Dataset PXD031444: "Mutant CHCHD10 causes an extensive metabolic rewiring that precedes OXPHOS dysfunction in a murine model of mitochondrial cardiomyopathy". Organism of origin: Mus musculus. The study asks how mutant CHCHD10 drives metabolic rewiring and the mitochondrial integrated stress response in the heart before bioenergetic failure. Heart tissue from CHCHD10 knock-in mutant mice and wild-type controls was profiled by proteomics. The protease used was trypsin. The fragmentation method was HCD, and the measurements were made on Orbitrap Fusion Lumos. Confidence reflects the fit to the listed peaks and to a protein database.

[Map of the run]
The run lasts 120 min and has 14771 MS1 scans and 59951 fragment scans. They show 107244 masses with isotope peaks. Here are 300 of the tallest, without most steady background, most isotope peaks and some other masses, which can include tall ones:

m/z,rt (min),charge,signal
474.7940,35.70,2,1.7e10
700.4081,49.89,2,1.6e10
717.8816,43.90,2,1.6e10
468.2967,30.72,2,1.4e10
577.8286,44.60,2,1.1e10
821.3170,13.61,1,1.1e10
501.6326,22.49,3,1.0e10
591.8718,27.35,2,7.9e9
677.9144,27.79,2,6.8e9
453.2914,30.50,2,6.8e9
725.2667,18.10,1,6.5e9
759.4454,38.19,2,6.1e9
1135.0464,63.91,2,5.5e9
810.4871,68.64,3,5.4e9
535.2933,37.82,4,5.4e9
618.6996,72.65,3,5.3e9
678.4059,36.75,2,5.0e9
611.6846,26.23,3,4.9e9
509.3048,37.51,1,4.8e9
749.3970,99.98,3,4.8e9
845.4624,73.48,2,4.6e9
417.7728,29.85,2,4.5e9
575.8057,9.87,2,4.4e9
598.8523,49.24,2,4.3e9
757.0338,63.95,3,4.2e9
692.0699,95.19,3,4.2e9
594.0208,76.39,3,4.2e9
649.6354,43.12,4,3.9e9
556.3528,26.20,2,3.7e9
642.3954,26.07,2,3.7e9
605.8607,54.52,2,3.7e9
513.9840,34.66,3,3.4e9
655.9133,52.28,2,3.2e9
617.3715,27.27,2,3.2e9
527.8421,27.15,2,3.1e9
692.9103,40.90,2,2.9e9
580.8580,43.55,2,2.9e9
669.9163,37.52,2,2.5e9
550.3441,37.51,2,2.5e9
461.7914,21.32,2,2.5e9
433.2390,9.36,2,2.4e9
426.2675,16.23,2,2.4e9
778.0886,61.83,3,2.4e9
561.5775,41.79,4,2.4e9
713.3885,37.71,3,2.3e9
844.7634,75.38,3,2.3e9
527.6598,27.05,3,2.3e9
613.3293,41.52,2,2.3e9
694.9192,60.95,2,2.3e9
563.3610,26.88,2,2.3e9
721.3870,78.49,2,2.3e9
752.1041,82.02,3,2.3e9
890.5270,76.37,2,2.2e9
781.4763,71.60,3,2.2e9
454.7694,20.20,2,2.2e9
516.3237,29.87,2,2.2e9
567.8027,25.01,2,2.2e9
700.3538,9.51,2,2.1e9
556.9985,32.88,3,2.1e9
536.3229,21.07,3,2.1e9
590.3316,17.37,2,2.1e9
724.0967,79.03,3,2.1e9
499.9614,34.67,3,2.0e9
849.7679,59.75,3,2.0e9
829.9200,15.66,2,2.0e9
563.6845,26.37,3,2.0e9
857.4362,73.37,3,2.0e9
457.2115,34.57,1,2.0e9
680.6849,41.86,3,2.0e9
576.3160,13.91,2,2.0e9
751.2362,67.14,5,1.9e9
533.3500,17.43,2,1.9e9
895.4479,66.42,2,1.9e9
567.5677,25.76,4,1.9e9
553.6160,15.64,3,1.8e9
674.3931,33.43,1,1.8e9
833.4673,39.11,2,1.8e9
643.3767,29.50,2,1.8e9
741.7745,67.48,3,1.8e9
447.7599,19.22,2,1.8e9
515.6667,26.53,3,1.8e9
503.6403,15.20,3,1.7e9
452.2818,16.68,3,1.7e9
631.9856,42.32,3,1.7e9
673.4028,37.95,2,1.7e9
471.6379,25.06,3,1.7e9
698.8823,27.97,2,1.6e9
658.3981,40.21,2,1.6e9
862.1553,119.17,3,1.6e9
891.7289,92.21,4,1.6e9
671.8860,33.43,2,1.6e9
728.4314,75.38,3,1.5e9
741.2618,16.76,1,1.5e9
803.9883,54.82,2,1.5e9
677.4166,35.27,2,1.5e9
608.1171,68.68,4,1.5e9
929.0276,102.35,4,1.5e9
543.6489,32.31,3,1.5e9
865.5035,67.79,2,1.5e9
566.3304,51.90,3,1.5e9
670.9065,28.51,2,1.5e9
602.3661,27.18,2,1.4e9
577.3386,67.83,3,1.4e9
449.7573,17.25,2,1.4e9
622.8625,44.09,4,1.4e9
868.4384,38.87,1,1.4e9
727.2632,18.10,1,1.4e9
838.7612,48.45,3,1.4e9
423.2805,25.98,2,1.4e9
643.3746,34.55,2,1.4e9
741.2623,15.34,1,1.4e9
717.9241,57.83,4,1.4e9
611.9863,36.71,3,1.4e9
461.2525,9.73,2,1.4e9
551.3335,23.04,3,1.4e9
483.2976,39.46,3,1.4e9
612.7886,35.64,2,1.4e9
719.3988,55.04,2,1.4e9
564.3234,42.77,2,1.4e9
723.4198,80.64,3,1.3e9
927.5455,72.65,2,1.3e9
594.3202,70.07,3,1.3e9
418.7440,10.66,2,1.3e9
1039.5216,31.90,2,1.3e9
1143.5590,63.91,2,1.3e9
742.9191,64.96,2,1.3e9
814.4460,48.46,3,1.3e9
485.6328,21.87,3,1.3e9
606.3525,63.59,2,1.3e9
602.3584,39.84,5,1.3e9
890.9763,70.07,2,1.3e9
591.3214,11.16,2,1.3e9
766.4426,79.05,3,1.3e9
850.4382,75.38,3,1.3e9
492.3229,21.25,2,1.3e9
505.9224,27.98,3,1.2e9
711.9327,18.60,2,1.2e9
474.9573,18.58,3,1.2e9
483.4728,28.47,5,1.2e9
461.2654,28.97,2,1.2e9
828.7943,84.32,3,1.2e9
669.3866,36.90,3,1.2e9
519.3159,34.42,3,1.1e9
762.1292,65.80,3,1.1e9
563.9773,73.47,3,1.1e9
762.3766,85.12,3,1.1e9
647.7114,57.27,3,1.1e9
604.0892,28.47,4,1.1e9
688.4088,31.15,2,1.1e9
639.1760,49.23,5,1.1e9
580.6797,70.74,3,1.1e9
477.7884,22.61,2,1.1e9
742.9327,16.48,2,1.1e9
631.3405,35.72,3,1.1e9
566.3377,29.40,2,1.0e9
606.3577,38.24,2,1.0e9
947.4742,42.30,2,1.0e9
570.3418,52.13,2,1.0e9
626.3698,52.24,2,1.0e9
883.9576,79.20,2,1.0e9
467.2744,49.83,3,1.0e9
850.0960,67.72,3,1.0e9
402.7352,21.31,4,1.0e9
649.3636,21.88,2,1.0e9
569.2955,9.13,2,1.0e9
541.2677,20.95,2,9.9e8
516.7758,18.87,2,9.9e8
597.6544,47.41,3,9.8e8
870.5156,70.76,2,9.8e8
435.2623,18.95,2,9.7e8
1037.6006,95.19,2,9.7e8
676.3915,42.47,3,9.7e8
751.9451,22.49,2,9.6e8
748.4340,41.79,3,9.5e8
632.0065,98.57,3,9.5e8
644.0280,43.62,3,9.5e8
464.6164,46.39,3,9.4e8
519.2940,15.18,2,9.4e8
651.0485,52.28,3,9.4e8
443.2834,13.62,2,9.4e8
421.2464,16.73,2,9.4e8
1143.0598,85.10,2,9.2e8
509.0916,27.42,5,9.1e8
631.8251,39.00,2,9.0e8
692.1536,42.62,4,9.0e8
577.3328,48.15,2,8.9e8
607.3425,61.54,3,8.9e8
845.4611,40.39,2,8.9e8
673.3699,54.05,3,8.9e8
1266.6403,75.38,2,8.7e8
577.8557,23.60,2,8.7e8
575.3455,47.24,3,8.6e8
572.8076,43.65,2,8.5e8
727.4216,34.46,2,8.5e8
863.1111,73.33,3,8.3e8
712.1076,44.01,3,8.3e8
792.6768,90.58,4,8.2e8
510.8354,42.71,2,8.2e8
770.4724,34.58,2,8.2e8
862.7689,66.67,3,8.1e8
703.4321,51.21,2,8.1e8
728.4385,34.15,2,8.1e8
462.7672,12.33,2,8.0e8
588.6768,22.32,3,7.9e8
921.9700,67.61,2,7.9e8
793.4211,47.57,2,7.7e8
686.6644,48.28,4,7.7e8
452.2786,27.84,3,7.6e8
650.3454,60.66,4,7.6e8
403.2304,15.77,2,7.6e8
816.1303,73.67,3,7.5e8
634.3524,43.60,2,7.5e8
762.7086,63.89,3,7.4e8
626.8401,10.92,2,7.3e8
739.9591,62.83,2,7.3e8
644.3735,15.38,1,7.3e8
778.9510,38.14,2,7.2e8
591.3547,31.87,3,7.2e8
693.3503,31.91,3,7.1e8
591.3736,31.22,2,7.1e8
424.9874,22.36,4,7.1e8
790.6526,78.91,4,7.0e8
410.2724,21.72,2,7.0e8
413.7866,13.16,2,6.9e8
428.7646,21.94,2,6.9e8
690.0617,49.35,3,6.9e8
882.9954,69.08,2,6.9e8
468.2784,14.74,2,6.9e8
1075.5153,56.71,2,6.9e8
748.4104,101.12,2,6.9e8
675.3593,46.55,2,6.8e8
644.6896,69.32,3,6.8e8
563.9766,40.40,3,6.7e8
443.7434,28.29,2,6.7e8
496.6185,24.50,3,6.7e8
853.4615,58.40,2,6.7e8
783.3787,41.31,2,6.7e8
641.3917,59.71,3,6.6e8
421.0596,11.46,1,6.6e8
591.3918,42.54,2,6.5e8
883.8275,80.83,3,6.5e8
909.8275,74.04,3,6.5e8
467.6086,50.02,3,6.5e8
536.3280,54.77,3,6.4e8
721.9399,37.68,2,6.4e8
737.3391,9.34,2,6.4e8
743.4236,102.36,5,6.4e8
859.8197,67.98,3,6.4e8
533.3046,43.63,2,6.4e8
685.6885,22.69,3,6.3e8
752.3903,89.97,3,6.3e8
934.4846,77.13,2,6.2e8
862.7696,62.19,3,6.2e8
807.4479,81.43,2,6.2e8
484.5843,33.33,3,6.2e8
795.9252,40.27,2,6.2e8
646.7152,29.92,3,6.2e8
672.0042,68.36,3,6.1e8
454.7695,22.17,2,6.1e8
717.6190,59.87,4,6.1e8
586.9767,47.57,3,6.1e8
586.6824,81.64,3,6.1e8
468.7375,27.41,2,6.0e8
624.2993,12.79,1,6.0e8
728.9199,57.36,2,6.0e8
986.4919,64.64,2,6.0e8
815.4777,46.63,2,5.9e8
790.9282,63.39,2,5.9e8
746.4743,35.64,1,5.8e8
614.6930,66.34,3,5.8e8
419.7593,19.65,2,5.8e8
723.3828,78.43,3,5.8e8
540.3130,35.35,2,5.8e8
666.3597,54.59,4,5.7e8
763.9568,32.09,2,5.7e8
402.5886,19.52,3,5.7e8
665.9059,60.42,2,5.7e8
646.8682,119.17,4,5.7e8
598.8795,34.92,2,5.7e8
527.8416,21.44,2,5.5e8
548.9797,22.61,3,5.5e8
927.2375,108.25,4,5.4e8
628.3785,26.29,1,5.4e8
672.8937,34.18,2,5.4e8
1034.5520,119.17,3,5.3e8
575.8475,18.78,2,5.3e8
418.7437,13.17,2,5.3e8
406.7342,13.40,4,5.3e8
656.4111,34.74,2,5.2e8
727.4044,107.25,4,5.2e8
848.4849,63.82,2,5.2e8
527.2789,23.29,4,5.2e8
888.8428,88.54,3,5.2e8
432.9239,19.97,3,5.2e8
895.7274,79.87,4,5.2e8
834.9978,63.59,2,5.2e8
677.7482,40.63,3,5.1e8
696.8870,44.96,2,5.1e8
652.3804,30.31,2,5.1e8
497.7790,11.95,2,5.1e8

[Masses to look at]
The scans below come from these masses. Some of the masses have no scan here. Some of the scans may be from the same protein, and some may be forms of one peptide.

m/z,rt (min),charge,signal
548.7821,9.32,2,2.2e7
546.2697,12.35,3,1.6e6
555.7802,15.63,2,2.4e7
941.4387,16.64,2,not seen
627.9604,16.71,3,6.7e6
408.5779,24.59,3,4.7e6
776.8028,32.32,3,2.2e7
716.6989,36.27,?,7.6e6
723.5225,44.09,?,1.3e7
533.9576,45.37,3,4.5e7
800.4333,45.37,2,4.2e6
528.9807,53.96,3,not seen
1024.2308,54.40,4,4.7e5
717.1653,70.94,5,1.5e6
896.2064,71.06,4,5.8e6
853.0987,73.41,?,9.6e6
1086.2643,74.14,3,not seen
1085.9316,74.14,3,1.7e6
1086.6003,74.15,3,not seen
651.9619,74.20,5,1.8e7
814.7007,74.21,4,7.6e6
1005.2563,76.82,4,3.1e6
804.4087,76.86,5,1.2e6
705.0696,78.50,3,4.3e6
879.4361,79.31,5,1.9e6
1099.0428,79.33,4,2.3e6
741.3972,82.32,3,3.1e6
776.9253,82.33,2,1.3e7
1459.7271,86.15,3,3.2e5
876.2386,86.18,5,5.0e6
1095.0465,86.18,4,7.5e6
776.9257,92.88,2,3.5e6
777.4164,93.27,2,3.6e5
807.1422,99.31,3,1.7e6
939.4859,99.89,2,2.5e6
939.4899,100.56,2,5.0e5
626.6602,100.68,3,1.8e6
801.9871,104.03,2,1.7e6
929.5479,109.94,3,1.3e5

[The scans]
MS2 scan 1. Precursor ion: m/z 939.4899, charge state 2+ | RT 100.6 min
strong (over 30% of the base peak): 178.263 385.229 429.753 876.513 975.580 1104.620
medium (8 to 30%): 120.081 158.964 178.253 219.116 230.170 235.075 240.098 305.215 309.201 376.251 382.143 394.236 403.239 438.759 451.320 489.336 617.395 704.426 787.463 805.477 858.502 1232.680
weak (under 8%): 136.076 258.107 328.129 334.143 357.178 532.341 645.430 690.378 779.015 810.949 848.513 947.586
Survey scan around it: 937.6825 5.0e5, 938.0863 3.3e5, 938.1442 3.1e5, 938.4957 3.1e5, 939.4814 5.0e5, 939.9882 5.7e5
Candidate peptides: {"(+304.21)-ALQSTAVEQFSM(+15.99)VF": "99%"}
Peak assignments: 376.251 (b1) | 489.336 (b2) | 617.395 (b3) | 704.426 (b4) | 805.477 (b5) | 876.513 (b6) | 975.580 (b7) | 1104.620 (b8) | 1232.680 (b9) | 787.463 (b5-H2O) | 858.502 (b6-H2O) | 848.513 (a6) | 947.586 (a7) | 235.075 (int(SM(+15.99))) | 240.098 (int(EQ-H2O)) | 258.107 (int(EQ)) | 334.143 (int(SM(+15.99)V)) | 357.178 (int(VEQ)) | 382.143 (int(FSM(+15.99))) | 120.081 (immonium F) | 305.215 (intact tag)

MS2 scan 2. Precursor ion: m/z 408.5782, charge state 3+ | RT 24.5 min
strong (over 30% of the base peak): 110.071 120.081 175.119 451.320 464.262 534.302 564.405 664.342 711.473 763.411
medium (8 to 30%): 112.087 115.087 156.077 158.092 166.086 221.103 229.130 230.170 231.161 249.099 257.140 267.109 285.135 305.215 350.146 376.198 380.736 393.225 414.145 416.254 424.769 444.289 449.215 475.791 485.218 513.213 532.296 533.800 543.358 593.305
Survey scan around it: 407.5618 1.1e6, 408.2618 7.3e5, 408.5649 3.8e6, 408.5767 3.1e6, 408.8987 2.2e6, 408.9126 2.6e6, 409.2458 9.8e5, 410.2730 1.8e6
Candidate peptides: {"(+304.21)-RVAEAFAR": "99%"}
Peak assignments: 175.119 (y1) | 393.225 (y3) | 464.262 (y4) | 593.305 (y5) | 664.342 (y6) | 763.411 (y7) | 231.161 (b1++) | 380.736 (b4++) | 416.254 (b5++) | 158.092 (y1-NH3) | 229.130 (y2-NH3) | 376.198 (y3-NH3) | 543.358 (b2-NH3) | 112.087 (immonium R-NH3) | 120.081 (immonium F) | 305.215 (intact tag)

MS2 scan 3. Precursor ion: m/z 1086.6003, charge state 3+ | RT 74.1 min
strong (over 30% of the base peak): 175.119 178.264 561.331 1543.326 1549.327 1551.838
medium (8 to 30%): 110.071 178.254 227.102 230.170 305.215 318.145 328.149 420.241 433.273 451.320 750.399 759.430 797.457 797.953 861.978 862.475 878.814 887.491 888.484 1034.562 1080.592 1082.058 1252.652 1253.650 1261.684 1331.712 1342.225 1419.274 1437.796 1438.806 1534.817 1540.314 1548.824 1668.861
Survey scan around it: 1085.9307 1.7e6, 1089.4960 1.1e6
Candidate peptides: {"(+304.21)-DK(+304.21)LEYFEERPFAAASIGQVHLAR picked at isotope +2": "60%", "something unlisted": "40%"}
Peak assignments: 175.119 (y1) | 1437.796 (y14) | 797.457 (y15++) | 861.978 (y16++) | 420.241 (b1) | 110.071 (immonium H) | 305.215 (intact tag) | 797.953 (y15++ isotope) | 862.475 (y16++ isotope) | 1438.806 (y14 isotope)

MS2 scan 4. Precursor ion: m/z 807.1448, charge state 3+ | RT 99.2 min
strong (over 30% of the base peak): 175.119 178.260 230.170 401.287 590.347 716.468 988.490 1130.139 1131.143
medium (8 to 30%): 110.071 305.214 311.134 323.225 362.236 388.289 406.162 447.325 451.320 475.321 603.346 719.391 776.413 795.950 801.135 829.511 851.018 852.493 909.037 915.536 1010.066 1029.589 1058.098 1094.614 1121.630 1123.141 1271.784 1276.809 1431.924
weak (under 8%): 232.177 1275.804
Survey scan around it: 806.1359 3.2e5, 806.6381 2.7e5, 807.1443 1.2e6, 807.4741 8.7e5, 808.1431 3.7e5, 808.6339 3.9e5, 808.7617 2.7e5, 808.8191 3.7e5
Candidate peptides: {"(+304.21)-GIDEGPDGLK(+304.21)LISDIIR": "99%"}
Peak assignments: 175.119 (y1) | 401.287 (y3) | 603.346 (y5) | 829.511 (y7) | 1431.924 (y10) | 716.468 (y10++) | 851.018 (y13++) | 915.536 (y14++) | 1029.589 (y16++) | 362.236 (b1) | 475.321 (b2) | 590.347 (b3) | 719.391 (b4) | 776.413 (b5) | 988.490 (b7) | 795.950 (b10++) | 852.493 (b11++) | 909.037 (b12++) | 1010.066 (b14++) | 1123.141 (b16++) | 1058.098 (b15-NH3++) | 447.325 (a2) | 801.135 (parent-H2O+++) | 305.214 (intact tag)

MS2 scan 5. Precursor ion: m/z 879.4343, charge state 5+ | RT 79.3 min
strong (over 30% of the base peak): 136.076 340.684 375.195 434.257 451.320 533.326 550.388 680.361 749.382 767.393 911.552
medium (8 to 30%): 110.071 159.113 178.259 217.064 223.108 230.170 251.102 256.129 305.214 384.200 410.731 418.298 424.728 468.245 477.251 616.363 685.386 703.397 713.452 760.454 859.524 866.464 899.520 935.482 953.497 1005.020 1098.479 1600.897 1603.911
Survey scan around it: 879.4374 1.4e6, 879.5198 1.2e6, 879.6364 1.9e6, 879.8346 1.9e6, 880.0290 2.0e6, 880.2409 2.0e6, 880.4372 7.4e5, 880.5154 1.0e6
Candidate peptides: {"(+304.21)-EVM(+15.99)SVSYASTNLEWLHGC(+57.02)PPPYHTFEEPTYVK(+304.21)": "90%"}
Peak assignments: 451.320 (y1) | 550.388 (y2) | 713.452 (y3) | 911.552 (y5) | 1005.020 (y14++) | 434.257 (b1) | 533.326 (b2) | 680.361 (b3) | 767.393 (b4) | 866.464 (b5) | 953.497 (b6) | 616.363 (b3-CH4SO) | 703.397 (b4-CH4SO) | 749.382 (b4-H2O) | 935.482 (b6-H2O) | 223.108 (int(SY-CO)) | 251.102 (int(SY)) | 110.071 (immonium H) | 136.076 (immonium Y) | 305.214 (intact tag)

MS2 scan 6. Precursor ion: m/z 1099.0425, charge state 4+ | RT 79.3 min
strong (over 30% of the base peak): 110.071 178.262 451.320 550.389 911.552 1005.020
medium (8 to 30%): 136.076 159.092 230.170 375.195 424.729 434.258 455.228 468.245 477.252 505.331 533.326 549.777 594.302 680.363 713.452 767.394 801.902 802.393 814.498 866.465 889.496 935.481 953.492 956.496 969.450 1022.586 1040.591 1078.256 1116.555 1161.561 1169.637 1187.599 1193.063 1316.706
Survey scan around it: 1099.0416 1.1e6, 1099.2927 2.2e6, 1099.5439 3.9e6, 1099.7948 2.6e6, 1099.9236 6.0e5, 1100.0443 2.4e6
The same neutral mass as scan 5, in a different charge state and at about the same time. The peaks in common include scan 5's b4, b5, b6, y1, y2, y3, y5 and y14++.
Candidate peptides: {"(+304.21)-EVM(+15.99)SVSYASTNLEWLHGC(+57.02)PPPYHTFEEPTYVK(+304.21)": "99%"}
Peak assignments: 451.320 (y1) | 550.389 (y2) | 713.452 (y3) | 814.498 (y4) | 911.552 (y5) | 1040.591 (y6) | 1169.637 (y7) | 1316.706 (y8) | 956.496 (y13++) | 1005.020 (y14++) | 434.258 (b1) | 533.326 (b2) | 680.363 (b3) | 767.394 (b4) | 866.465 (b5) | 953.492 (b6) | 1116.555 (b7) | 1187.599 (b8) | 1193.063 (b18++) | 1022.586 (y6-H2O) | 889.496 (b6-CH4SO) | 935.481 (b6-H2O) | 505.331 (a2) | 455.228 (int(PPPY)) | 110.071 (immonium H) | 136.076 (immonium Y) | 159.092 (immonium W)

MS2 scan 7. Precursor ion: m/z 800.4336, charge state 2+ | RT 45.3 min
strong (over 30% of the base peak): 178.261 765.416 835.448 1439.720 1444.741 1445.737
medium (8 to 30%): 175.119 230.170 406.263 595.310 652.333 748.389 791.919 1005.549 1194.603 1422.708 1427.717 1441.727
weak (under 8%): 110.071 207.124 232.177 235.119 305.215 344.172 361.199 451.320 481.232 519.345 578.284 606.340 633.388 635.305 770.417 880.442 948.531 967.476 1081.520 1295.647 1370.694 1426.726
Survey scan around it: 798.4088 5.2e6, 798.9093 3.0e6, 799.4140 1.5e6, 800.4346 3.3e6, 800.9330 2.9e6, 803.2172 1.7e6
Candidate peptides: {"(+304.21)-TLNSDLGPHWR": "99%"}
Peak assignments: 175.119 (y1) | 361.199 (y2) | 595.310 (y4) | 652.333 (y5) | 765.416 (y6) | 880.442 (y7) | 967.476 (y8) | 1081.520 (y9) | 1194.603 (y10) | 406.263 (b1) | 519.345 (b2) | 633.388 (b3) | 835.448 (b5) | 948.531 (b6) | 1005.549 (b7) | 344.172 (y2-NH3) | 481.232 (y3-NH3) | 578.284 (y4-NH3) | 635.305 (y5-NH3) | 748.389 (y6-NH3) | 791.919 (parent-NH3++) | 207.124 (int(PH-CO)) | 235.119 (int(PH)) | 110.071 (immonium H) | 305.215 (intact tag)

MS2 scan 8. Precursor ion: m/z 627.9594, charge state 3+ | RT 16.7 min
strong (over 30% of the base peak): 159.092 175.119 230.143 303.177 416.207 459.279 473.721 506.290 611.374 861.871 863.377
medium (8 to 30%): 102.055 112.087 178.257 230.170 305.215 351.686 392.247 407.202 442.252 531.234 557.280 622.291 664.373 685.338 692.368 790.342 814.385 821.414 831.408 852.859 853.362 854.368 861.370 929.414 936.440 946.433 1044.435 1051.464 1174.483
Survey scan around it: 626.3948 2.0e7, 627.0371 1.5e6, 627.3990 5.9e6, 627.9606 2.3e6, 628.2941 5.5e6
Candidate peptides: {"(+304.21)-SNWEDDEQDRQR": "99%"}
Peak assignments: 175.119 (y1) | 303.177 (y2) | 459.279 (y3) | 230.143 (y3++) | 351.686 (y5++) | 831.408 (y6) | 416.207 (y6++) | 946.433 (y7) | 473.721 (y7++) | 531.234 (y8++) | 392.247 (b1) | 506.290 (b2) | 692.368 (b3) | 821.414 (b4) | 936.440 (b5) | 1051.464 (b6) | 442.252 (y3-NH3) | 557.280 (y4-NH3) | 685.338 (y5-NH3) | 814.385 (y6-NH3) | 407.202 (y6-H2O++) | 929.414 (y7-NH3) | 1044.435 (y8-NH3) | 664.373 (a3) | 622.291 (parent-NH3+++) | 102.055 (immonium E) | 112.087 (immonium R-NH3) | 159.092 (immonium W) | 305.215 (intact tag)

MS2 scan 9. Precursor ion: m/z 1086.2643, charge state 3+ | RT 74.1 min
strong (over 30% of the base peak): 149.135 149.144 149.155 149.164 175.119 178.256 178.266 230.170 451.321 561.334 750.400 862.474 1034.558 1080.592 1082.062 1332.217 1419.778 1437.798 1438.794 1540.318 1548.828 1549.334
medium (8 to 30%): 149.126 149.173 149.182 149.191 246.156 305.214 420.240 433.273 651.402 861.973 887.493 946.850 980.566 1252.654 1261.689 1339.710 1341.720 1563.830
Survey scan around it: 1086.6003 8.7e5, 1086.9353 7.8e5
Candidate peptides: {"(+304.21)-DK(+304.21)LEYFEERPFAAASIGQVHLAR picked at isotope +1": "40%", "something unlisted": "60%"}
Peak assignments: 175.119 (y1) | 246.156 (y2) | 980.566 (y9) | 1437.798 (y14) | 861.973 (y16++) | 420.240 (b1) | 1419.778 (y14-H2O) | 305.214 (intact tag) | 862.474 (y16++ isotope) | 1438.794 (y14 isotope)

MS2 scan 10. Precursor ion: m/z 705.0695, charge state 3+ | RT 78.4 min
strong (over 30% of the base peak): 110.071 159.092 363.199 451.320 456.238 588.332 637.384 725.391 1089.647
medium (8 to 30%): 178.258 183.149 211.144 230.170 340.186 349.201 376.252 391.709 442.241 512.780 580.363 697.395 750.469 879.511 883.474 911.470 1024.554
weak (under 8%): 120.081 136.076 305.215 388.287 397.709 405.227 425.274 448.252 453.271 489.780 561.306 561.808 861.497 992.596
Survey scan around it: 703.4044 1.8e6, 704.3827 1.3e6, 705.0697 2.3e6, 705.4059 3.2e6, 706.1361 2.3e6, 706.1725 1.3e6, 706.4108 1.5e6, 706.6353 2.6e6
Candidate peptides: {"(+304.21)-APDHWLPLEIGEK(+304.21)": "99%"}
Peak assignments: 451.320 (y1) | 580.363 (y2) | 637.384 (y3) | 750.469 (y4) | 879.511 (y5) | 992.596 (y6) | 1089.647 (y7) | 376.252 (b1) | 588.332 (b3) | 725.391 (b4) | 363.199 (b4++) | 911.470 (b5) | 456.238 (b5++) | 1024.554 (b6) | 512.780 (b6++) | 561.306 (b7++) | 861.497 (y5-H2O) | 697.395 (a4) | 883.474 (a5) | 183.149 (int(LP-CO)) | 211.144 (int(LP)) | 340.186 (int(PLE)) | 453.271 (int(LPLE)) | 110.071 (immonium H) | 159.092 (immonium W) | 305.215 (intact tag) | 561.808 (b7++ isotope)

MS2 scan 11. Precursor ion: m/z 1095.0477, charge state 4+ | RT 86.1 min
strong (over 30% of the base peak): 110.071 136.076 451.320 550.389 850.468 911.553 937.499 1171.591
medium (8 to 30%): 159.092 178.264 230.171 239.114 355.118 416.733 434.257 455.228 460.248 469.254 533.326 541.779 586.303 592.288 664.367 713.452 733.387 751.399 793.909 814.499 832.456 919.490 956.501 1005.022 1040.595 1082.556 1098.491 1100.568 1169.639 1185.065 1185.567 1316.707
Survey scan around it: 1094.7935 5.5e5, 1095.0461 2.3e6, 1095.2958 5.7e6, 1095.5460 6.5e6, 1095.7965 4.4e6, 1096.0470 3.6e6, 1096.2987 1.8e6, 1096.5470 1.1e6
Against scan 5, the neutral mass is about 15.97 Da lighter. Shared peaks include scan 5's b1, b2, y1, y2, y3, y5 and y14++.
Candidate peptides: {"(+304.21)-EVMSVSYASTNLEWLHGC(+57.02)PPPYHTFEEPTYVK(+304.21)": "99%"}
Peak assignments: 451.320 (y1) | 550.389 (y2) | 713.452 (y3) | 814.499 (y4) | 911.553 (y5) | 1040.595 (y6) | 1169.639 (y7) | 1316.707 (y8) | 956.501 (y13++) | 1005.022 (y14++) | 434.257 (b1) | 533.326 (b2) | 664.367 (b3) | 751.399 (b4) | 850.468 (b5) | 937.499 (b6) | 1100.568 (b7) | 1171.591 (b8) | 1185.065 (b18++) | 733.387 (b4-H2O) | 832.456 (b5-H2O) | 919.490 (b6-H2O) | 1082.556 (b7-H2O) | 239.114 (int(HT)) | 355.118 (int(HGC(+57.02))) | 455.228 (int(PPPY)) | 592.288 (int(PPPYH)) | 110.071 (immonium H) | 136.076 (immonium Y) | 159.092 (immonium W) | 1185.567 (b18++ isotope)

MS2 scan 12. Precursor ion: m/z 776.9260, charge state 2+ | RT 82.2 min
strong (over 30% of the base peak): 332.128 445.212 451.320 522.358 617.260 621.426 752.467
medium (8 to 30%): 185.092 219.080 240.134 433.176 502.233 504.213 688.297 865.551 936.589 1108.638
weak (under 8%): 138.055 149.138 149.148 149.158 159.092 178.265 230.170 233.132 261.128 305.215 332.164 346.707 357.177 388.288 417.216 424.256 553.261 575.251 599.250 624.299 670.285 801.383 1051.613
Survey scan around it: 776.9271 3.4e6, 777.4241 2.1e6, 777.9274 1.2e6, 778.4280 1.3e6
Candidate peptides: {"(+42.01)-AAM(+15.99)LGDAIMVAK(+304.21)": "99%"}
Peak assignments: 451.320 (y1) | 522.358 (y2) | 621.426 (y3) | 752.467 (y4) | 865.551 (y5) | 936.589 (y6) | 1051.613 (y7) | 1108.638 (y8) | 185.092 (b2) | 332.128 (b3) | 445.212 (b4) | 502.233 (b5) | 617.260 (b6) | 688.297 (b7) | 801.383 (b8) | 553.261 (b6-CH4SO) | 599.250 (b6-H2O) | 624.299 (b7-CH4SO) | 670.285 (b7-H2O) | 417.216 (a4) | 219.080 (int(AM(+15.99))) | 233.132 (int(M(+15.99)L-CO)) | 261.128 (int(M(+15.99)L)) | 332.164 (int(AM(+15.99)L)) | 357.177 (int(LGDA)) | 433.176 (int(M(+15.99)LGD)) | 305.215 (intact tag)

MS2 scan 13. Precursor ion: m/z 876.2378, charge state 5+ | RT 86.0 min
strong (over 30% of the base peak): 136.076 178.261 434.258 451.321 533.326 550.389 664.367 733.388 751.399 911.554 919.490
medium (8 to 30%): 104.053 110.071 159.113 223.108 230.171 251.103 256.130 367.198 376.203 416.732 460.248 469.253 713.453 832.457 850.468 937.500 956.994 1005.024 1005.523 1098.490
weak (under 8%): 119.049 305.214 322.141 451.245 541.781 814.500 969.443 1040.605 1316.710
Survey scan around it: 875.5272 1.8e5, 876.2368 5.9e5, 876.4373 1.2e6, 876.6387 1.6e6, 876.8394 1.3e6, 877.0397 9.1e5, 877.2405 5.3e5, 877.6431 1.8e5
Same neutral mass as scan 11, in a different charge state and at about the same time. Shared peaks include scan 11's y1, y2, y3, y4, y5, y6, y8 and y14++.
Candidate peptides: {"(+304.21)-EVMSVSYASTNLEWLHGC(+57.02)PPPYHTFEEPTYVK(+304.21)": "90%"}
Peak assignments: 451.321 (y1) | 550.389 (y2) | 713.453 (y3) | 814.500 (y4) | 911.554 (y5) | 1040.605 (y6) | 1316.710 (y8) | 1005.024 (y14++) | 434.258 (b1) | 533.326 (b2) | 664.367 (b3) | 751.399 (b4) | 850.468 (b5) | 937.500 (b6) | 733.388 (b4-H2O) | 832.457 (b5-H2O) | 919.490 (b6-H2O) | 223.108 (int(SY-CO)) | 251.103 (int(SY)) | 322.141 (int(SYA)) | 104.053 (immonium M) | 110.071 (immonium H) | 136.076 (immonium Y) | 305.214 (intact tag) | 1005.523 (y14++ isotope)

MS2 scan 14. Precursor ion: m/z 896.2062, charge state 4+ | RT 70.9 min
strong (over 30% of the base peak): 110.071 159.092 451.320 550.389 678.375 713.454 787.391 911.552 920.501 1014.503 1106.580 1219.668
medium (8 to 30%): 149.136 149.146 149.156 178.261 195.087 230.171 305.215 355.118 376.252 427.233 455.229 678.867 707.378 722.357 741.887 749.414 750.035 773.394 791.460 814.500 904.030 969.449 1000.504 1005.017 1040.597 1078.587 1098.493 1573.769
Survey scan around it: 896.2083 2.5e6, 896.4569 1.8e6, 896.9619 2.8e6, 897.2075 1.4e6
Relative to scan 13, this peptide measures about 795.36 Da lighter. Shared peaks include that scan's y1, y2, y3, y4, y5, y6 and y14++.
Candidate peptides: {"(+304.21)-ASTNLEWLHGC(+57.02)PPPYHTFEEPTYVK(+304.21)": "99%"}
Peak assignments: 451.320 (y1) | 550.389 (y2) | 713.454 (y3) | 814.500 (y4) | 911.552 (y5) | 1040.597 (y6) | 1005.017 (y14++) | 376.252 (b1) | 678.375 (b4) | 791.460 (b5) | 920.501 (b6) | 1106.580 (b7) | 1219.668 (b8) | 678.867 (b9++) | 707.378 (b10++) | 1573.769 (b11) | 787.391 (b11++) | 1014.503 (b15++) | 722.357 (b16+++) | 1078.587 (a7) | 195.087 (int(HG)) | 355.118 (int(HGC(+57.02))) | 455.229 (int(PPPY)) | 110.071 (immonium H) | 159.092 (immonium W) | 305.215 (intact tag)

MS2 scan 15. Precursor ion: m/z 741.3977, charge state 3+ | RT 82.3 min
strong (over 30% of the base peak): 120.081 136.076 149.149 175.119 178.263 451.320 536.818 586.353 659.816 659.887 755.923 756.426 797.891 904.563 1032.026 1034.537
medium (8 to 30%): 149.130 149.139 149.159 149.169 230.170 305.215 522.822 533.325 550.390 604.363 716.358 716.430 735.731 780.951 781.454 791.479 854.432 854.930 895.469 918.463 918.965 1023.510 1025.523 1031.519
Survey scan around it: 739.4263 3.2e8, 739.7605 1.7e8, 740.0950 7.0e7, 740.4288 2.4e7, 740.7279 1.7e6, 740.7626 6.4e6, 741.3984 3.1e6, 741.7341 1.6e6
Candidate peptides: {"(+304.21)-EYDRSFTDLYIQVIR": "99%"}
Peak assignments: 175.119 (y1) | 791.479 (y6) | 904.563 (y7) | 755.923 (y12++) | 659.816 (b8++) | 716.358 (b9++) | 797.891 (b10++) | 854.432 (b11++) | 918.463 (b12++) | 120.081 (immonium F) | 136.076 (immonium Y) | 305.215 (intact tag) | 756.426 (y12++ isotope) | 854.930 (b11++ isotope) | 918.965 (b12++ isotope)

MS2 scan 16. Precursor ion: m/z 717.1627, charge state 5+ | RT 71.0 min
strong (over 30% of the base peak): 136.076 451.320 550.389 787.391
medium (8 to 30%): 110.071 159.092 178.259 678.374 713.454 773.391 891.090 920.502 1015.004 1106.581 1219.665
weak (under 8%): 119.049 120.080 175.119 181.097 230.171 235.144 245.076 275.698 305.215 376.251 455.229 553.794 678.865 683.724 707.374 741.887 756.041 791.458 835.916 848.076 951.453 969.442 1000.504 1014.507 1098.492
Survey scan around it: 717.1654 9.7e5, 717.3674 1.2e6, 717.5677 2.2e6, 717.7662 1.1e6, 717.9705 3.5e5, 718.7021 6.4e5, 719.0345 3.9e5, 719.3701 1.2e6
The same neutral mass as scan 14, at another charge and at about the same time. Recurring here: that scan's b8, b9++, b10++, b11++, b15++, y1, y2 and y3.
Candidate peptides: {"(+304.21)-ASTNLEWLHGC(+57.02)PPPYHTFEEPTYVK(+304.21)": "90%"}
Peak assignments: 451.320 (y1) | 550.389 (y2) | 275.698 (y2++) | 713.454 (y3) | 376.251 (b1) | 678.374 (b4) | 791.458 (b5) | 920.502 (b6) | 1106.581 (b7) | 1219.665 (b8) | 678.865 (b9++) | 707.374 (b10++) | 787.391 (b11++) | 835.916 (b12++) | 1014.507 (b15++) | 756.041 (b17+++) | 848.076 (b19+++) | 891.090 (b20+++) | 455.229 (int(PPPY)) | 110.071 (immonium H) | 120.080 (immonium F) | 136.076 (immonium Y) | 159.092 (immonium W) | 305.215 (intact tag) | 1015.004 (b15++ isotope)

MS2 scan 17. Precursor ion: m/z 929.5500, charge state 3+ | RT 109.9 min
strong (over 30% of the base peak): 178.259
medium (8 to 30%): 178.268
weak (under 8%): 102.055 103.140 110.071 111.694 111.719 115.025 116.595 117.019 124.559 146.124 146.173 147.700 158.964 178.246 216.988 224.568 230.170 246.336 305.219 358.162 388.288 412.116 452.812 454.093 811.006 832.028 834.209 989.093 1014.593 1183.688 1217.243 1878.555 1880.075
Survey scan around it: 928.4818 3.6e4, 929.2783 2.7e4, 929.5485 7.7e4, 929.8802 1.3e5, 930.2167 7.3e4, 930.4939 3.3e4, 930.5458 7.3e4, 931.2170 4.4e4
Candidate peptides: no confident match

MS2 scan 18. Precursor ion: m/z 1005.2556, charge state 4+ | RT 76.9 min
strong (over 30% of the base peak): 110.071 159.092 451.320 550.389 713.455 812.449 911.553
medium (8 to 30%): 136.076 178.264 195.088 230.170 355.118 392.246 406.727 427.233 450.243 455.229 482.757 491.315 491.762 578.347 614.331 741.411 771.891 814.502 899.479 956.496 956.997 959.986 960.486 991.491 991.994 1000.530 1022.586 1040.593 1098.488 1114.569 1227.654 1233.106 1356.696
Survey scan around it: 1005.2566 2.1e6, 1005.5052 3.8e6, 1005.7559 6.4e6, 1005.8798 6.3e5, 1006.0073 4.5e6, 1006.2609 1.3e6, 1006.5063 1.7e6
Compared with scan 13, this peptide measures about 359.16 Da lighter. Shared peaks include that scan's y1, y2, y3, y4, y5 and y6. Moved by the same mass: that scan's b4 to 392.246 (b1 here), b5 to 491.315 (b2 here), b6 to 578.347 (b3 here).
Candidate peptides: {"(+304.21)-SVSYASTNLEWLHGC(+57.02)PPPYHTFEEPTYVK(+304.21)": "99%"}
Peak assignments: 451.320 (y1) | 550.389 (y2) | 713.455 (y3) | 814.502 (y4) | 911.553 (y5) | 1040.593 (y6) | 956.496 (y13++) | 392.246 (b1) | 491.315 (b2) | 578.347 (b3) | 741.411 (b4) | 812.449 (b5) | 899.479 (b6) | 1000.530 (b7) | 1114.569 (b8) | 1227.654 (b9) | 1356.696 (b10) | 1022.586 (y6-H2O) | 195.088 (int(HG)) | 355.118 (int(HGC(+57.02))) | 455.229 (int(PPPY)) | 110.071 (immonium H) | 136.076 (immonium Y) | 159.092 (immonium W) | 956.997 (y13++ isotope)

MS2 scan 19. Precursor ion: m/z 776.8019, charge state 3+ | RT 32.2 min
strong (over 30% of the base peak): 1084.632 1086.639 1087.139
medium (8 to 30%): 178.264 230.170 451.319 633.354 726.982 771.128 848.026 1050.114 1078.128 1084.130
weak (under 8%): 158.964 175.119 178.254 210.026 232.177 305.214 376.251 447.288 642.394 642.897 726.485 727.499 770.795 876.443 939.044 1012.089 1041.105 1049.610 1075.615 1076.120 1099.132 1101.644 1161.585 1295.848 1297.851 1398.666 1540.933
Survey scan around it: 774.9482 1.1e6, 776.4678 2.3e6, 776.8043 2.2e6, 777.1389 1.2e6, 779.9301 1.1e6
Candidate peptides: {"(+304.21)-AAADQDREAVLK(+304.21)K(+304.21) picked at isotope +1": "99%"}
Peak assignments: 451.319 (y1) | 1295.848 (y6) | 726.485 (y7++) | 848.026 (y9++) | 376.251 (b1) | 447.288 (b2) | 633.354 (b4) | 876.443 (b6) | 1161.585 (b8) | 939.044 (b12++) | 770.795 (parent-NH3+++) | 305.214 (intact tag) | 726.982 (y7++ isotope) | 771.128 (parent-NH3+++ isotope)

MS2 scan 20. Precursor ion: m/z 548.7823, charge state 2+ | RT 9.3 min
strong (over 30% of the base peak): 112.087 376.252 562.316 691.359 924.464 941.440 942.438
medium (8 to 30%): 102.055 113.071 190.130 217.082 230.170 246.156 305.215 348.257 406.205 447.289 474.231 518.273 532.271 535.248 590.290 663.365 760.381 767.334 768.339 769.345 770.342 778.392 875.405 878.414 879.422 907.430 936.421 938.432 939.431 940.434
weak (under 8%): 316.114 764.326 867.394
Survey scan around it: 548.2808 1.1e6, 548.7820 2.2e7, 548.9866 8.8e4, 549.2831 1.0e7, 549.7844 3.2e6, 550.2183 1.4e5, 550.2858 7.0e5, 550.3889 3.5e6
Candidate peptides: {"(+304.21)-AASESDGR": "85%", "something unlisted": "15%"}
Peak assignments: 376.252 (b1) | 447.289 (b2) | 663.365 (b4) | 348.257 (a1) | 102.055 (immonium E) | 112.087 (immonium R-NH3) | 305.215 (intact tag)

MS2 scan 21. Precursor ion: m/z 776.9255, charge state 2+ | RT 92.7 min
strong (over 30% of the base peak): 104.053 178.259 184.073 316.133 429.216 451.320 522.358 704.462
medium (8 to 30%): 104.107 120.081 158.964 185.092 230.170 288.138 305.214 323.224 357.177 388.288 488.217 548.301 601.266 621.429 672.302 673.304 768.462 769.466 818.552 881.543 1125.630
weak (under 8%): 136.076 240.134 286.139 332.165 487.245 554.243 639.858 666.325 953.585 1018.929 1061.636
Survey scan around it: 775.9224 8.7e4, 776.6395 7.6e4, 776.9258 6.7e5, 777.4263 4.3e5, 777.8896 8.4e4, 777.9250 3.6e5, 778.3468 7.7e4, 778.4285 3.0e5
Same precursor as scan 12, but 10 min later. A modification may sit on another residue here, which would move the fragments between the two sites. Recurring here: that scan's b2, y1, y2 and y3.
Candidate peptides: {"(+42.01)-AAMLGDAIM(+15.99)VAK(+304.21)": "99%"}
Peak assignments: 451.320 (y1) | 522.358 (y2) | 621.429 (y3) | 768.462 (y4) | 881.543 (y5) | 185.092 (b2) | 316.133 (b3) | 429.216 (b4) | 601.266 (b6) | 672.302 (b7) | 704.462 (y4-CH4SO) | 288.138 (a3) | 286.139 (int(LGD)) | 332.165 (int(AIM(+15.99))) | 357.177 (int(LGDA)) | 104.053 (immonium M) | 305.214 (intact tag)

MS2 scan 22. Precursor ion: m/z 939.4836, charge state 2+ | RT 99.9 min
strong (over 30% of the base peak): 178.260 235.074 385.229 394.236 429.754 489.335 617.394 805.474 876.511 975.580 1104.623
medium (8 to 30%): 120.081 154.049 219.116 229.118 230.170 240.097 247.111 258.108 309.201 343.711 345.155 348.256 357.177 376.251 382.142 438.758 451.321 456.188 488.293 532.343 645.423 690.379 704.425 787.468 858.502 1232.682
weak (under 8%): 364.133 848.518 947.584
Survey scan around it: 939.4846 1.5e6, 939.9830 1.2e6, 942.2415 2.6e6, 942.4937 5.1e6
The same precursor as scan 1. The peaks in common include that scan's b2, b3, b4, b5, b6, b7, b8 and b9.
Candidate peptides: {"(+304.21)-ALQSTAVEQFSM(+15.99)VF": "99%"}
Peak assignments: 376.251 (b1) | 489.335 (b2) | 617.394 (b3) | 704.425 (b4) | 805.474 (b5) | 876.511 (b6) | 975.580 (b7) | 1104.623 (b8) | 1232.682 (b9) | 787.468 (b5-H2O) | 858.502 (b6-H2O) | 348.256 (a1) | 848.518 (a6) | 947.584 (a7) | 219.116 (int(M(+15.99)V-CO)) | 229.118 (int(VE)) | 235.074 (int(SM(+15.99))) | 240.097 (int(EQ-H2O)) | 247.111 (int(M(+15.99)V)) | 258.108 (int(EQ)) | 357.177 (int(VEQ)) | 364.133 (int(FSM(+15.99)-H2O)) | 382.142 (int(FSM(+15.99))) | 120.081 (immonium F)

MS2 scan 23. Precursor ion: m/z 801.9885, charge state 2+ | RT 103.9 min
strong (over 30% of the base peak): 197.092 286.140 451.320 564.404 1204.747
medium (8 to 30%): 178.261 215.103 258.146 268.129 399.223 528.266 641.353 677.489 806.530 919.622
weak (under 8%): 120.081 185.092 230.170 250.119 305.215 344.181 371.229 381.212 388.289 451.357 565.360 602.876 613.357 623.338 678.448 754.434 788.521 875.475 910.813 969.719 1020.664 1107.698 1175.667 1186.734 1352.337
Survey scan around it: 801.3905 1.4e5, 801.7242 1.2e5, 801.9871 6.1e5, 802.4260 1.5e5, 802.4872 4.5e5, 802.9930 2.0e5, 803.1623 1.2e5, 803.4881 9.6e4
Candidate peptides: {"(+42.01)-TAALPSTLELLK(+304.21)": "99%"}
Peak assignments: 451.320 (y1) | 564.404 (y2) | 677.489 (y3) | 806.530 (y4) | 919.622 (y5) | 1020.664 (y6) | 1107.698 (y7) | 1204.747 (y8) | 602.876 (y8++) | 215.103 (b2) | 286.140 (b3) | 399.223 (b4) | 788.521 (y4-H2O) | 1186.734 (y8-H2O) | 197.092 (b2-H2O) | 268.129 (b3-H2O) | 381.212 (b4-H2O) | 258.146 (a3) | 371.229 (a4) | 185.092 (int(PS)) | 344.181 (int(TLE)) | 528.266 (int(PSTLE)) | 641.353 (int(PSTLEL)) | 305.215 (intact tag)

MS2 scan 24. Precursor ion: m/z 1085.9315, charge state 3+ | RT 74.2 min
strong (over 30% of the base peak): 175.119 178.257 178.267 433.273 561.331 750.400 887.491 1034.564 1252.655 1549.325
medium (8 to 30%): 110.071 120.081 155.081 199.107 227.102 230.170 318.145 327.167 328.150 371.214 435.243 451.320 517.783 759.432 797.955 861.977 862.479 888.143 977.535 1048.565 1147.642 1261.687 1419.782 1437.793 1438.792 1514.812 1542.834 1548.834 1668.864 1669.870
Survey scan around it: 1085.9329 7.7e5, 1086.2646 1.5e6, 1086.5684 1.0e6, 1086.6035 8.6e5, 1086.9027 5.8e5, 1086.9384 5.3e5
Candidate peptides: {"(+304.21)-DK(+304.21)LEYFEERPFAAASIGQVHLAR": "60%", "something unlisted": "40%"}
Peak assignments: 175.119 (y1) | 1437.793 (y14) | 861.977 (y16++) | 1034.564 (y10-NH3) | 517.783 (y10-NH3++) | 1419.782 (y14-H2O) | 110.071 (immonium H) | 120.081 (immonium F) | 862.479 (y16++ isotope) | 1438.792 (y14 isotope)
Apparently also in the isolation window: (+304.21)-QQPTQFINPETPGYVGFANLPNQVHR/3 at m/z 1086.23, with 561.331 (b2) | 750.400 (y6) | 759.432 (b4) | 887.491 (b5) | 1048.565 (y9) | 1147.642 (b7) | 1252.655 (y11) | 1261.687 (b8) | 1668.864 (y15)

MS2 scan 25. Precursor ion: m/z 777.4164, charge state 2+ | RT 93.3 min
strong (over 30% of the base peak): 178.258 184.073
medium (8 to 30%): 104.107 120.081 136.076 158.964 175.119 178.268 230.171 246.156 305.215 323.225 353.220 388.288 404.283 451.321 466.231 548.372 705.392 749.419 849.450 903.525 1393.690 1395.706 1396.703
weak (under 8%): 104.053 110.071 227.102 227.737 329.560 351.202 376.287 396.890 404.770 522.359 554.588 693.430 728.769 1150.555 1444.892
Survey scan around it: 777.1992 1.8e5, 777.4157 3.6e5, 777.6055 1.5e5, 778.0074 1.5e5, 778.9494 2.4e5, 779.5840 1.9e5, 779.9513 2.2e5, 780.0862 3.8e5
Candidate peptides: {"(+304.21)-VWDVVFEEAR": "98%"}
Peak assignments: 175.119 (y1) | 246.156 (y2) | 849.450 (y7) | 1150.555 (y9) | 404.283 (b1) | 705.392 (b3) | 903.525 (b5) | 376.287 (a1) | 120.081 (immonium F) | 305.215 (intact tag)

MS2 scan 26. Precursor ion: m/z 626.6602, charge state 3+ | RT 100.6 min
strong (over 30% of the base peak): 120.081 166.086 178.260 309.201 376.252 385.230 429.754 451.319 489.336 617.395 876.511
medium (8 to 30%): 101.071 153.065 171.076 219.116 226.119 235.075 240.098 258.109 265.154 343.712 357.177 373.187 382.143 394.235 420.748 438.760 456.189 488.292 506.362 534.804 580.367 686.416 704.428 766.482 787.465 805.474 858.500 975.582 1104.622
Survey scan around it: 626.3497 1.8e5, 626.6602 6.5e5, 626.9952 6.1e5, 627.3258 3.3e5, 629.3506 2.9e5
The same neutral mass as scan 22, at another charge. Recurring here: that scan's b1, b2, b3, b4, b5, b6, b7 and b8.
Candidate peptides: {"(+304.21)-ALQSTAVEQFSM(+15.99)VF": "99%"}
Peak assignments: 166.086 (y1) | 265.154 (y2) | 376.252 (b1) | 489.336 (b2) | 617.395 (b3) | 704.428 (b4) | 805.474 (b5) | 876.511 (b6) | 975.582 (b7) | 1104.622 (b8) | 686.416 (b4-H2O) | 787.465 (b5-H2O) | 858.500 (b6-H2O) | 235.075 (int(SM(+15.99))) | 240.098 (int(EQ-H2O)) | 258.109 (int(EQ)) | 357.177 (int(VEQ)) | 382.143 (int(FSM(+15.99))) | 101.071 (immonium Q) | 120.081 (immonium F)

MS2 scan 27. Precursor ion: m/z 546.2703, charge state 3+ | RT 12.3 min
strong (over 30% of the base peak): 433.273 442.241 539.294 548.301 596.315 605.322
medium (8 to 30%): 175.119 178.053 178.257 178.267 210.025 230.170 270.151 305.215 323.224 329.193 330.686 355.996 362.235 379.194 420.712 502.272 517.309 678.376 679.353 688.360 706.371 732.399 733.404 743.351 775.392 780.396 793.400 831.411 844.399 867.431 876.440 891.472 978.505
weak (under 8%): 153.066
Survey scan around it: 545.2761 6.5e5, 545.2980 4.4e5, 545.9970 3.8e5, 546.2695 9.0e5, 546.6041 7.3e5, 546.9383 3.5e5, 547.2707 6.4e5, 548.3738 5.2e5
Candidate peptides: none found

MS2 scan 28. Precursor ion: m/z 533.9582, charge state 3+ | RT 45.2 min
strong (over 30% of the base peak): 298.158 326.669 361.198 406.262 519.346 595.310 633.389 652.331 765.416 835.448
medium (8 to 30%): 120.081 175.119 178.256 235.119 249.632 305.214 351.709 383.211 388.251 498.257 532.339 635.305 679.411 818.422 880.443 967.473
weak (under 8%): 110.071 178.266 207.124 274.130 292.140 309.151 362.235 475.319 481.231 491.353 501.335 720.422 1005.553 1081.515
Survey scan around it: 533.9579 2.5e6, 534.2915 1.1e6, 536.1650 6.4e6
Same neutral mass as scan 7, in a different charge state and at about the same time. Shared peaks include that scan's y1, y2, y4, y5, y6, y7, y8 and y9.
Candidate peptides: {"(+304.21)-TLNSDLGPHWR": "99%"}
Peak assignments: 175.119 (y1) | 361.198 (y2) | 498.257 (y3) | 249.632 (y3++) | 595.310 (y4) | 298.158 (y4++) | 652.331 (y5) | 326.669 (y5++) | 765.416 (y6) | 383.211 (y6++) | 880.443 (y7) | 967.473 (y8) | 1081.515 (y9) | 406.262 (b1) | 519.346 (b2) | 633.389 (b3) | 720.422 (b4) | 835.448 (b5) | 1005.553 (b7) | 481.231 (y3-NH3) | 635.305 (y5-NH3) | 501.335 (b2-H2O) | 818.422 (b5-NH3) | 491.353 (a2) | 207.124 (int(PH-CO)) | 235.119 (int(PH)) | 292.140 (int(GPH)) | 110.071 (immonium H) | 305.214 (intact tag)

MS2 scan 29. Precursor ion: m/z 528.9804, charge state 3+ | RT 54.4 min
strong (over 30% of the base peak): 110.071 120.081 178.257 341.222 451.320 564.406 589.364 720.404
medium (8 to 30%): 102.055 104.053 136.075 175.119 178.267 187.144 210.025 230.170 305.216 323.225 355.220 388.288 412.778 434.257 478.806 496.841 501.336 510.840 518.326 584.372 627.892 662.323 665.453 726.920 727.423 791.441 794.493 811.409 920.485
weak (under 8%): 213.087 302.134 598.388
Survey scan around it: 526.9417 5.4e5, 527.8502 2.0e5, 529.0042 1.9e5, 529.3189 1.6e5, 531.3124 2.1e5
Candidate peptides: {"(+304.21)-GGVAMAETLK(+304.21)": "99%"}
Peak assignments: 451.320 (y1) | 564.406 (y2) | 665.453 (y3) | 794.493 (y4) | 518.326 (b3) | 589.364 (b4) | 720.404 (b5) | 791.441 (b6) | 920.485 (b7) | 302.134 (int(AET)) | 102.055 (immonium E) | 104.053 (immonium M) | 305.216 (intact tag)

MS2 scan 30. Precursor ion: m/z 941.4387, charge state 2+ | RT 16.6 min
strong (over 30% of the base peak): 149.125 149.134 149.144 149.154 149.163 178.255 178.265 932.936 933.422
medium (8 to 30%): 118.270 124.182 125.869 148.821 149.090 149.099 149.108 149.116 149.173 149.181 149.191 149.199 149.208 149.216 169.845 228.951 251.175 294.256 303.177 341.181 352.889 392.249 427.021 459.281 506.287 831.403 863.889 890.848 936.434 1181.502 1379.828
The same neutral mass as scan 8, in a different charge state and at about the same time. Shared peaks include scan 8's b1, b2, b5, y2, y3 and y6.
Candidate peptides: {"(+304.21)-SNWEDDEQDRQR": "99%"}
Peak assignments: 303.177 (y2) | 459.281 (y3) | 831.403 (y6) | 392.249 (b1) | 506.287 (b2) | 936.434 (b5)

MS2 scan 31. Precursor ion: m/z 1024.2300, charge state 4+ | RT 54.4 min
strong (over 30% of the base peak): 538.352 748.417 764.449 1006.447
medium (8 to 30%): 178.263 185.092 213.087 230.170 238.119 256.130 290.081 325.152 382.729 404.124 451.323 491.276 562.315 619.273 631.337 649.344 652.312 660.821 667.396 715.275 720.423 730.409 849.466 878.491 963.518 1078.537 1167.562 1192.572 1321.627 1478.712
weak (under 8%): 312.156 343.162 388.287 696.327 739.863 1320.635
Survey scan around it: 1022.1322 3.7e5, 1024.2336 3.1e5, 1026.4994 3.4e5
Candidate peptides: {"(+304.21)-GEASVTNDNQSESSVSTPSASFEPDVC(+57.02)ENPESK(+304.21)": "99%"}
Peak assignments: 451.323 (y1) | 538.352 (y2) | 667.396 (y3) | 764.449 (y4) | 382.729 (y4++) | 878.491 (y5) | 1167.562 (y7) | 1478.712 (y10) | 739.863 (y10++) | 491.276 (b2) | 562.315 (b3) | 649.344 (b4) | 748.417 (b5) | 849.466 (b6) | 963.518 (b7) | 1078.537 (b8) | 1192.572 (b9) | 1320.635 (b10) | 631.337 (b4-H2O) | 730.409 (b5-H2O) | 720.423 (a5) | 185.092 (int(PS)) | 213.087 (int(PD)) | 238.119 (int(PSA-H2O)) | 256.130 (int(PSA)) | 290.081 (int(C(+57.02)E)) | 312.156 (int(PDV)) | 343.162 (int(PSAS)) | 404.124 (int(C(+57.02)EN)) | 619.273 (int(PSASFE)) | 715.275 (int(PDVC(+57.02)EN)) | 1321.627 (b10 isotope)

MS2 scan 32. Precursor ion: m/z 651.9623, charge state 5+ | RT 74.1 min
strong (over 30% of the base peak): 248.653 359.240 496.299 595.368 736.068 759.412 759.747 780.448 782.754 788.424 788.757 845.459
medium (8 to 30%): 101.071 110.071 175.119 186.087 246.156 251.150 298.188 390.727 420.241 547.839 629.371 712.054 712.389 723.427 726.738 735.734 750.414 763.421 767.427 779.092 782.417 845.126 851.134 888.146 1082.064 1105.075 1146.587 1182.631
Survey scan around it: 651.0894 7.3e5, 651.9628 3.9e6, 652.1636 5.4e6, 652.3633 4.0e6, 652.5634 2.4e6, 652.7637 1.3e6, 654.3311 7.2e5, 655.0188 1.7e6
Candidate peptides: {"(+304.21)-DK(+304.21)LEYFEERPFAAASIGQVHLAR": "99%"}
Peak assignments: 175.119 (y1) | 246.156 (y2) | 359.240 (y3) | 496.299 (y4) | 248.653 (y4++) | 595.368 (y5) | 298.188 (y5++) | 723.427 (y6) | 780.448 (y7) | 390.727 (y7++) | 420.241 (b1) | 547.839 (b4++) | 629.371 (b5++) | 767.427 (b7++) | 712.054 (b12+++) | 735.734 (b13+++) | 759.412 (b14+++) | 788.424 (b15+++) | 845.126 (b17+++) | 763.421 (y7-NH3) | 186.087 (int(GQ)) | 251.150 (int(HL)) | 101.071 (immonium Q) | 110.071 (immonium H) | 712.389 (b12+++ isotope) | 736.068 (b13+++ isotope) | 759.747 (b14+++ isotope) | 788.757 (b15+++ isotope) | 845.459 (b17+++ isotope)

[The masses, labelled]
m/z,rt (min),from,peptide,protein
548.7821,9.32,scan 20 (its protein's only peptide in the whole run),(+304.21)-AASESDGR,Osbpl5 (rests on one peptide)
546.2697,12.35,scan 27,no label,-
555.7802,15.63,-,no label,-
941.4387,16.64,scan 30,(+304.21)-SNWEDDEQDRQR,Dnajb6
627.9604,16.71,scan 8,(+304.21)-SNWEDDEQDRQR,Dnajb6
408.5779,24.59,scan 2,(+304.21)-RVAEAFAR,Gpd1l
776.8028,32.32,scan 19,(+304.21)-AAADQDREAVLK(+304.21)K(+304.21) picked at isotope +1,Coq8a
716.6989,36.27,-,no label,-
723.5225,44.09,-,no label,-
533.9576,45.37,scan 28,(+304.21)-TLNSDLGPHWR,Coq8a
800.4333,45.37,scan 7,(+304.21)-TLNSDLGPHWR,Coq8a
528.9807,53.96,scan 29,(+304.21)-GGVAMAETLK(+304.21),Rangap1
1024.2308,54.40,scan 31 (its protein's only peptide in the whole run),(+304.21)-GEASVTNDNQSESSVSTPSASFEPDVC(+57.02)ENPESK(+304.21),Ubxn4 (rests on one peptide)
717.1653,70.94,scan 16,(+304.21)-ASTNLEWLHGC(+57.02)PPPYHTFEEPTYVK(+304.21),Mtco1
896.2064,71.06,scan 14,(+304.21)-ASTNLEWLHGC(+57.02)PPPYHTFEEPTYVK(+304.21),Mtco1
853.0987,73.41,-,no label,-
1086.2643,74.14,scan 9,(+304.21)-DK(+304.21)LEYFEERPFAAASIGQVHLAR picked at isotope +1 (only a guess),"Coq8a, if the peptide is right"
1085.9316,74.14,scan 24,(+304.21)-DK(+304.21)LEYFEERPFAAASIGQVHLAR (uncertain),"Coq8a, if the peptide is right"
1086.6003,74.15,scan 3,(+304.21)-DK(+304.21)LEYFEERPFAAASIGQVHLAR picked at isotope +2 (uncertain),"Coq8a, if the peptide is right"
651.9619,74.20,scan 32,(+304.21)-DK(+304.21)LEYFEERPFAAASIGQVHLAR,Coq8a
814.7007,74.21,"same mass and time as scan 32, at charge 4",(+304.21)-DK(+304.21)LEYFEERPFAAASIGQVHLAR,Coq8a
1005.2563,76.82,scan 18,(+304.21)-SVSYASTNLEWLHGC(+57.02)PPPYHTFEEPTYVK(+304.21),Mtco1
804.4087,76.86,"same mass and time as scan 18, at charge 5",(+304.21)-SVSYASTNLEWLHGC(+57.02)PPPYHTFEEPTYVK(+304.21),Mtco1
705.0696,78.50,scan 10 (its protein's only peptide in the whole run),(+304.21)-APDHWLPLEIGEK(+304.21),Lipt1 (rests on one peptide)
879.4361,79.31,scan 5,(+304.21)-EVM(+15.99)SVSYASTNLEWLHGC(+57.02)PPPYHTFEEPTYVK(+304.21),Mtco1
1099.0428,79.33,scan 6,(+304.21)-EVM(+15.99)SVSYASTNLEWLHGC(+57.02)PPPYHTFEEPTYVK(+304.21),Mtco1
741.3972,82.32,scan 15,(+304.21)-EYDRSFTDLYIQVIR,Coq8a
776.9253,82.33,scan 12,(+42.01)-AAM(+15.99)LGDAIMVAK(+304.21),Coq8a
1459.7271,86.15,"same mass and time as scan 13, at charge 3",(+304.21)-EVMSVSYASTNLEWLHGC(+57.02)PPPYHTFEEPTYVK(+304.21),Mtco1
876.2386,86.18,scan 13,(+304.21)-EVMSVSYASTNLEWLHGC(+57.02)PPPYHTFEEPTYVK(+304.21),Mtco1
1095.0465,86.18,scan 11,(+304.21)-EVMSVSYASTNLEWLHGC(+57.02)PPPYHTFEEPTYVK(+304.21),Mtco1
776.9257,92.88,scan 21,(+42.01)-AAMLGDAIM(+15.99)VAK(+304.21),Coq8a
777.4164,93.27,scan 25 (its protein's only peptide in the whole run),(+304.21)-VWDVVFEEAR,Wdr4 (rests on one peptide)
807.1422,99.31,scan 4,(+304.21)-GIDEGPDGLK(+304.21)LISDIIR,Gpd1l
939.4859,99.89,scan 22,(+304.21)-ALQSTAVEQFSM(+15.99)VF,Coq8a
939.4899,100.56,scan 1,(+304.21)-ALQSTAVEQFSM(+15.99)VF,Coq8a
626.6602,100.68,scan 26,(+304.21)-ALQSTAVEQFSM(+15.99)VF,Coq8a
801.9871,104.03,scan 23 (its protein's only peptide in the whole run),(+42.01)-TAALPSTLELLK(+304.21),Ufsp1 (rests on one peptide)
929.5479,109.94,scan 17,no label,-

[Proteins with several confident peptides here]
- Scans 1, 7, 12, 15, 19, 21, 22, 26, 28 and 32: 6 peptides of Atypical kinase COQ8A, mitochondrial (Coq8a, Q60936). These scans cover residues 2-13, 42-55, 312-345 and 510-537 of its 645 residues. Scans 3, 9 and 24 may belong here too.
- Scans 2 and 4: 2 peptides of Glycerol-3-phosphate dehydrogenase 1-like protein (Gpd1l, Q3ULJ0). These scans cover residues 123-139 and 274-281 of its 351 residues.
- Scans 5, 6, 11, 13, 14, 16 and 18: 3 peptides of Cytochrome c oxidase subunit 1 (Mtco1, P00397). These scans cover residues 481-512 of its 514 residues.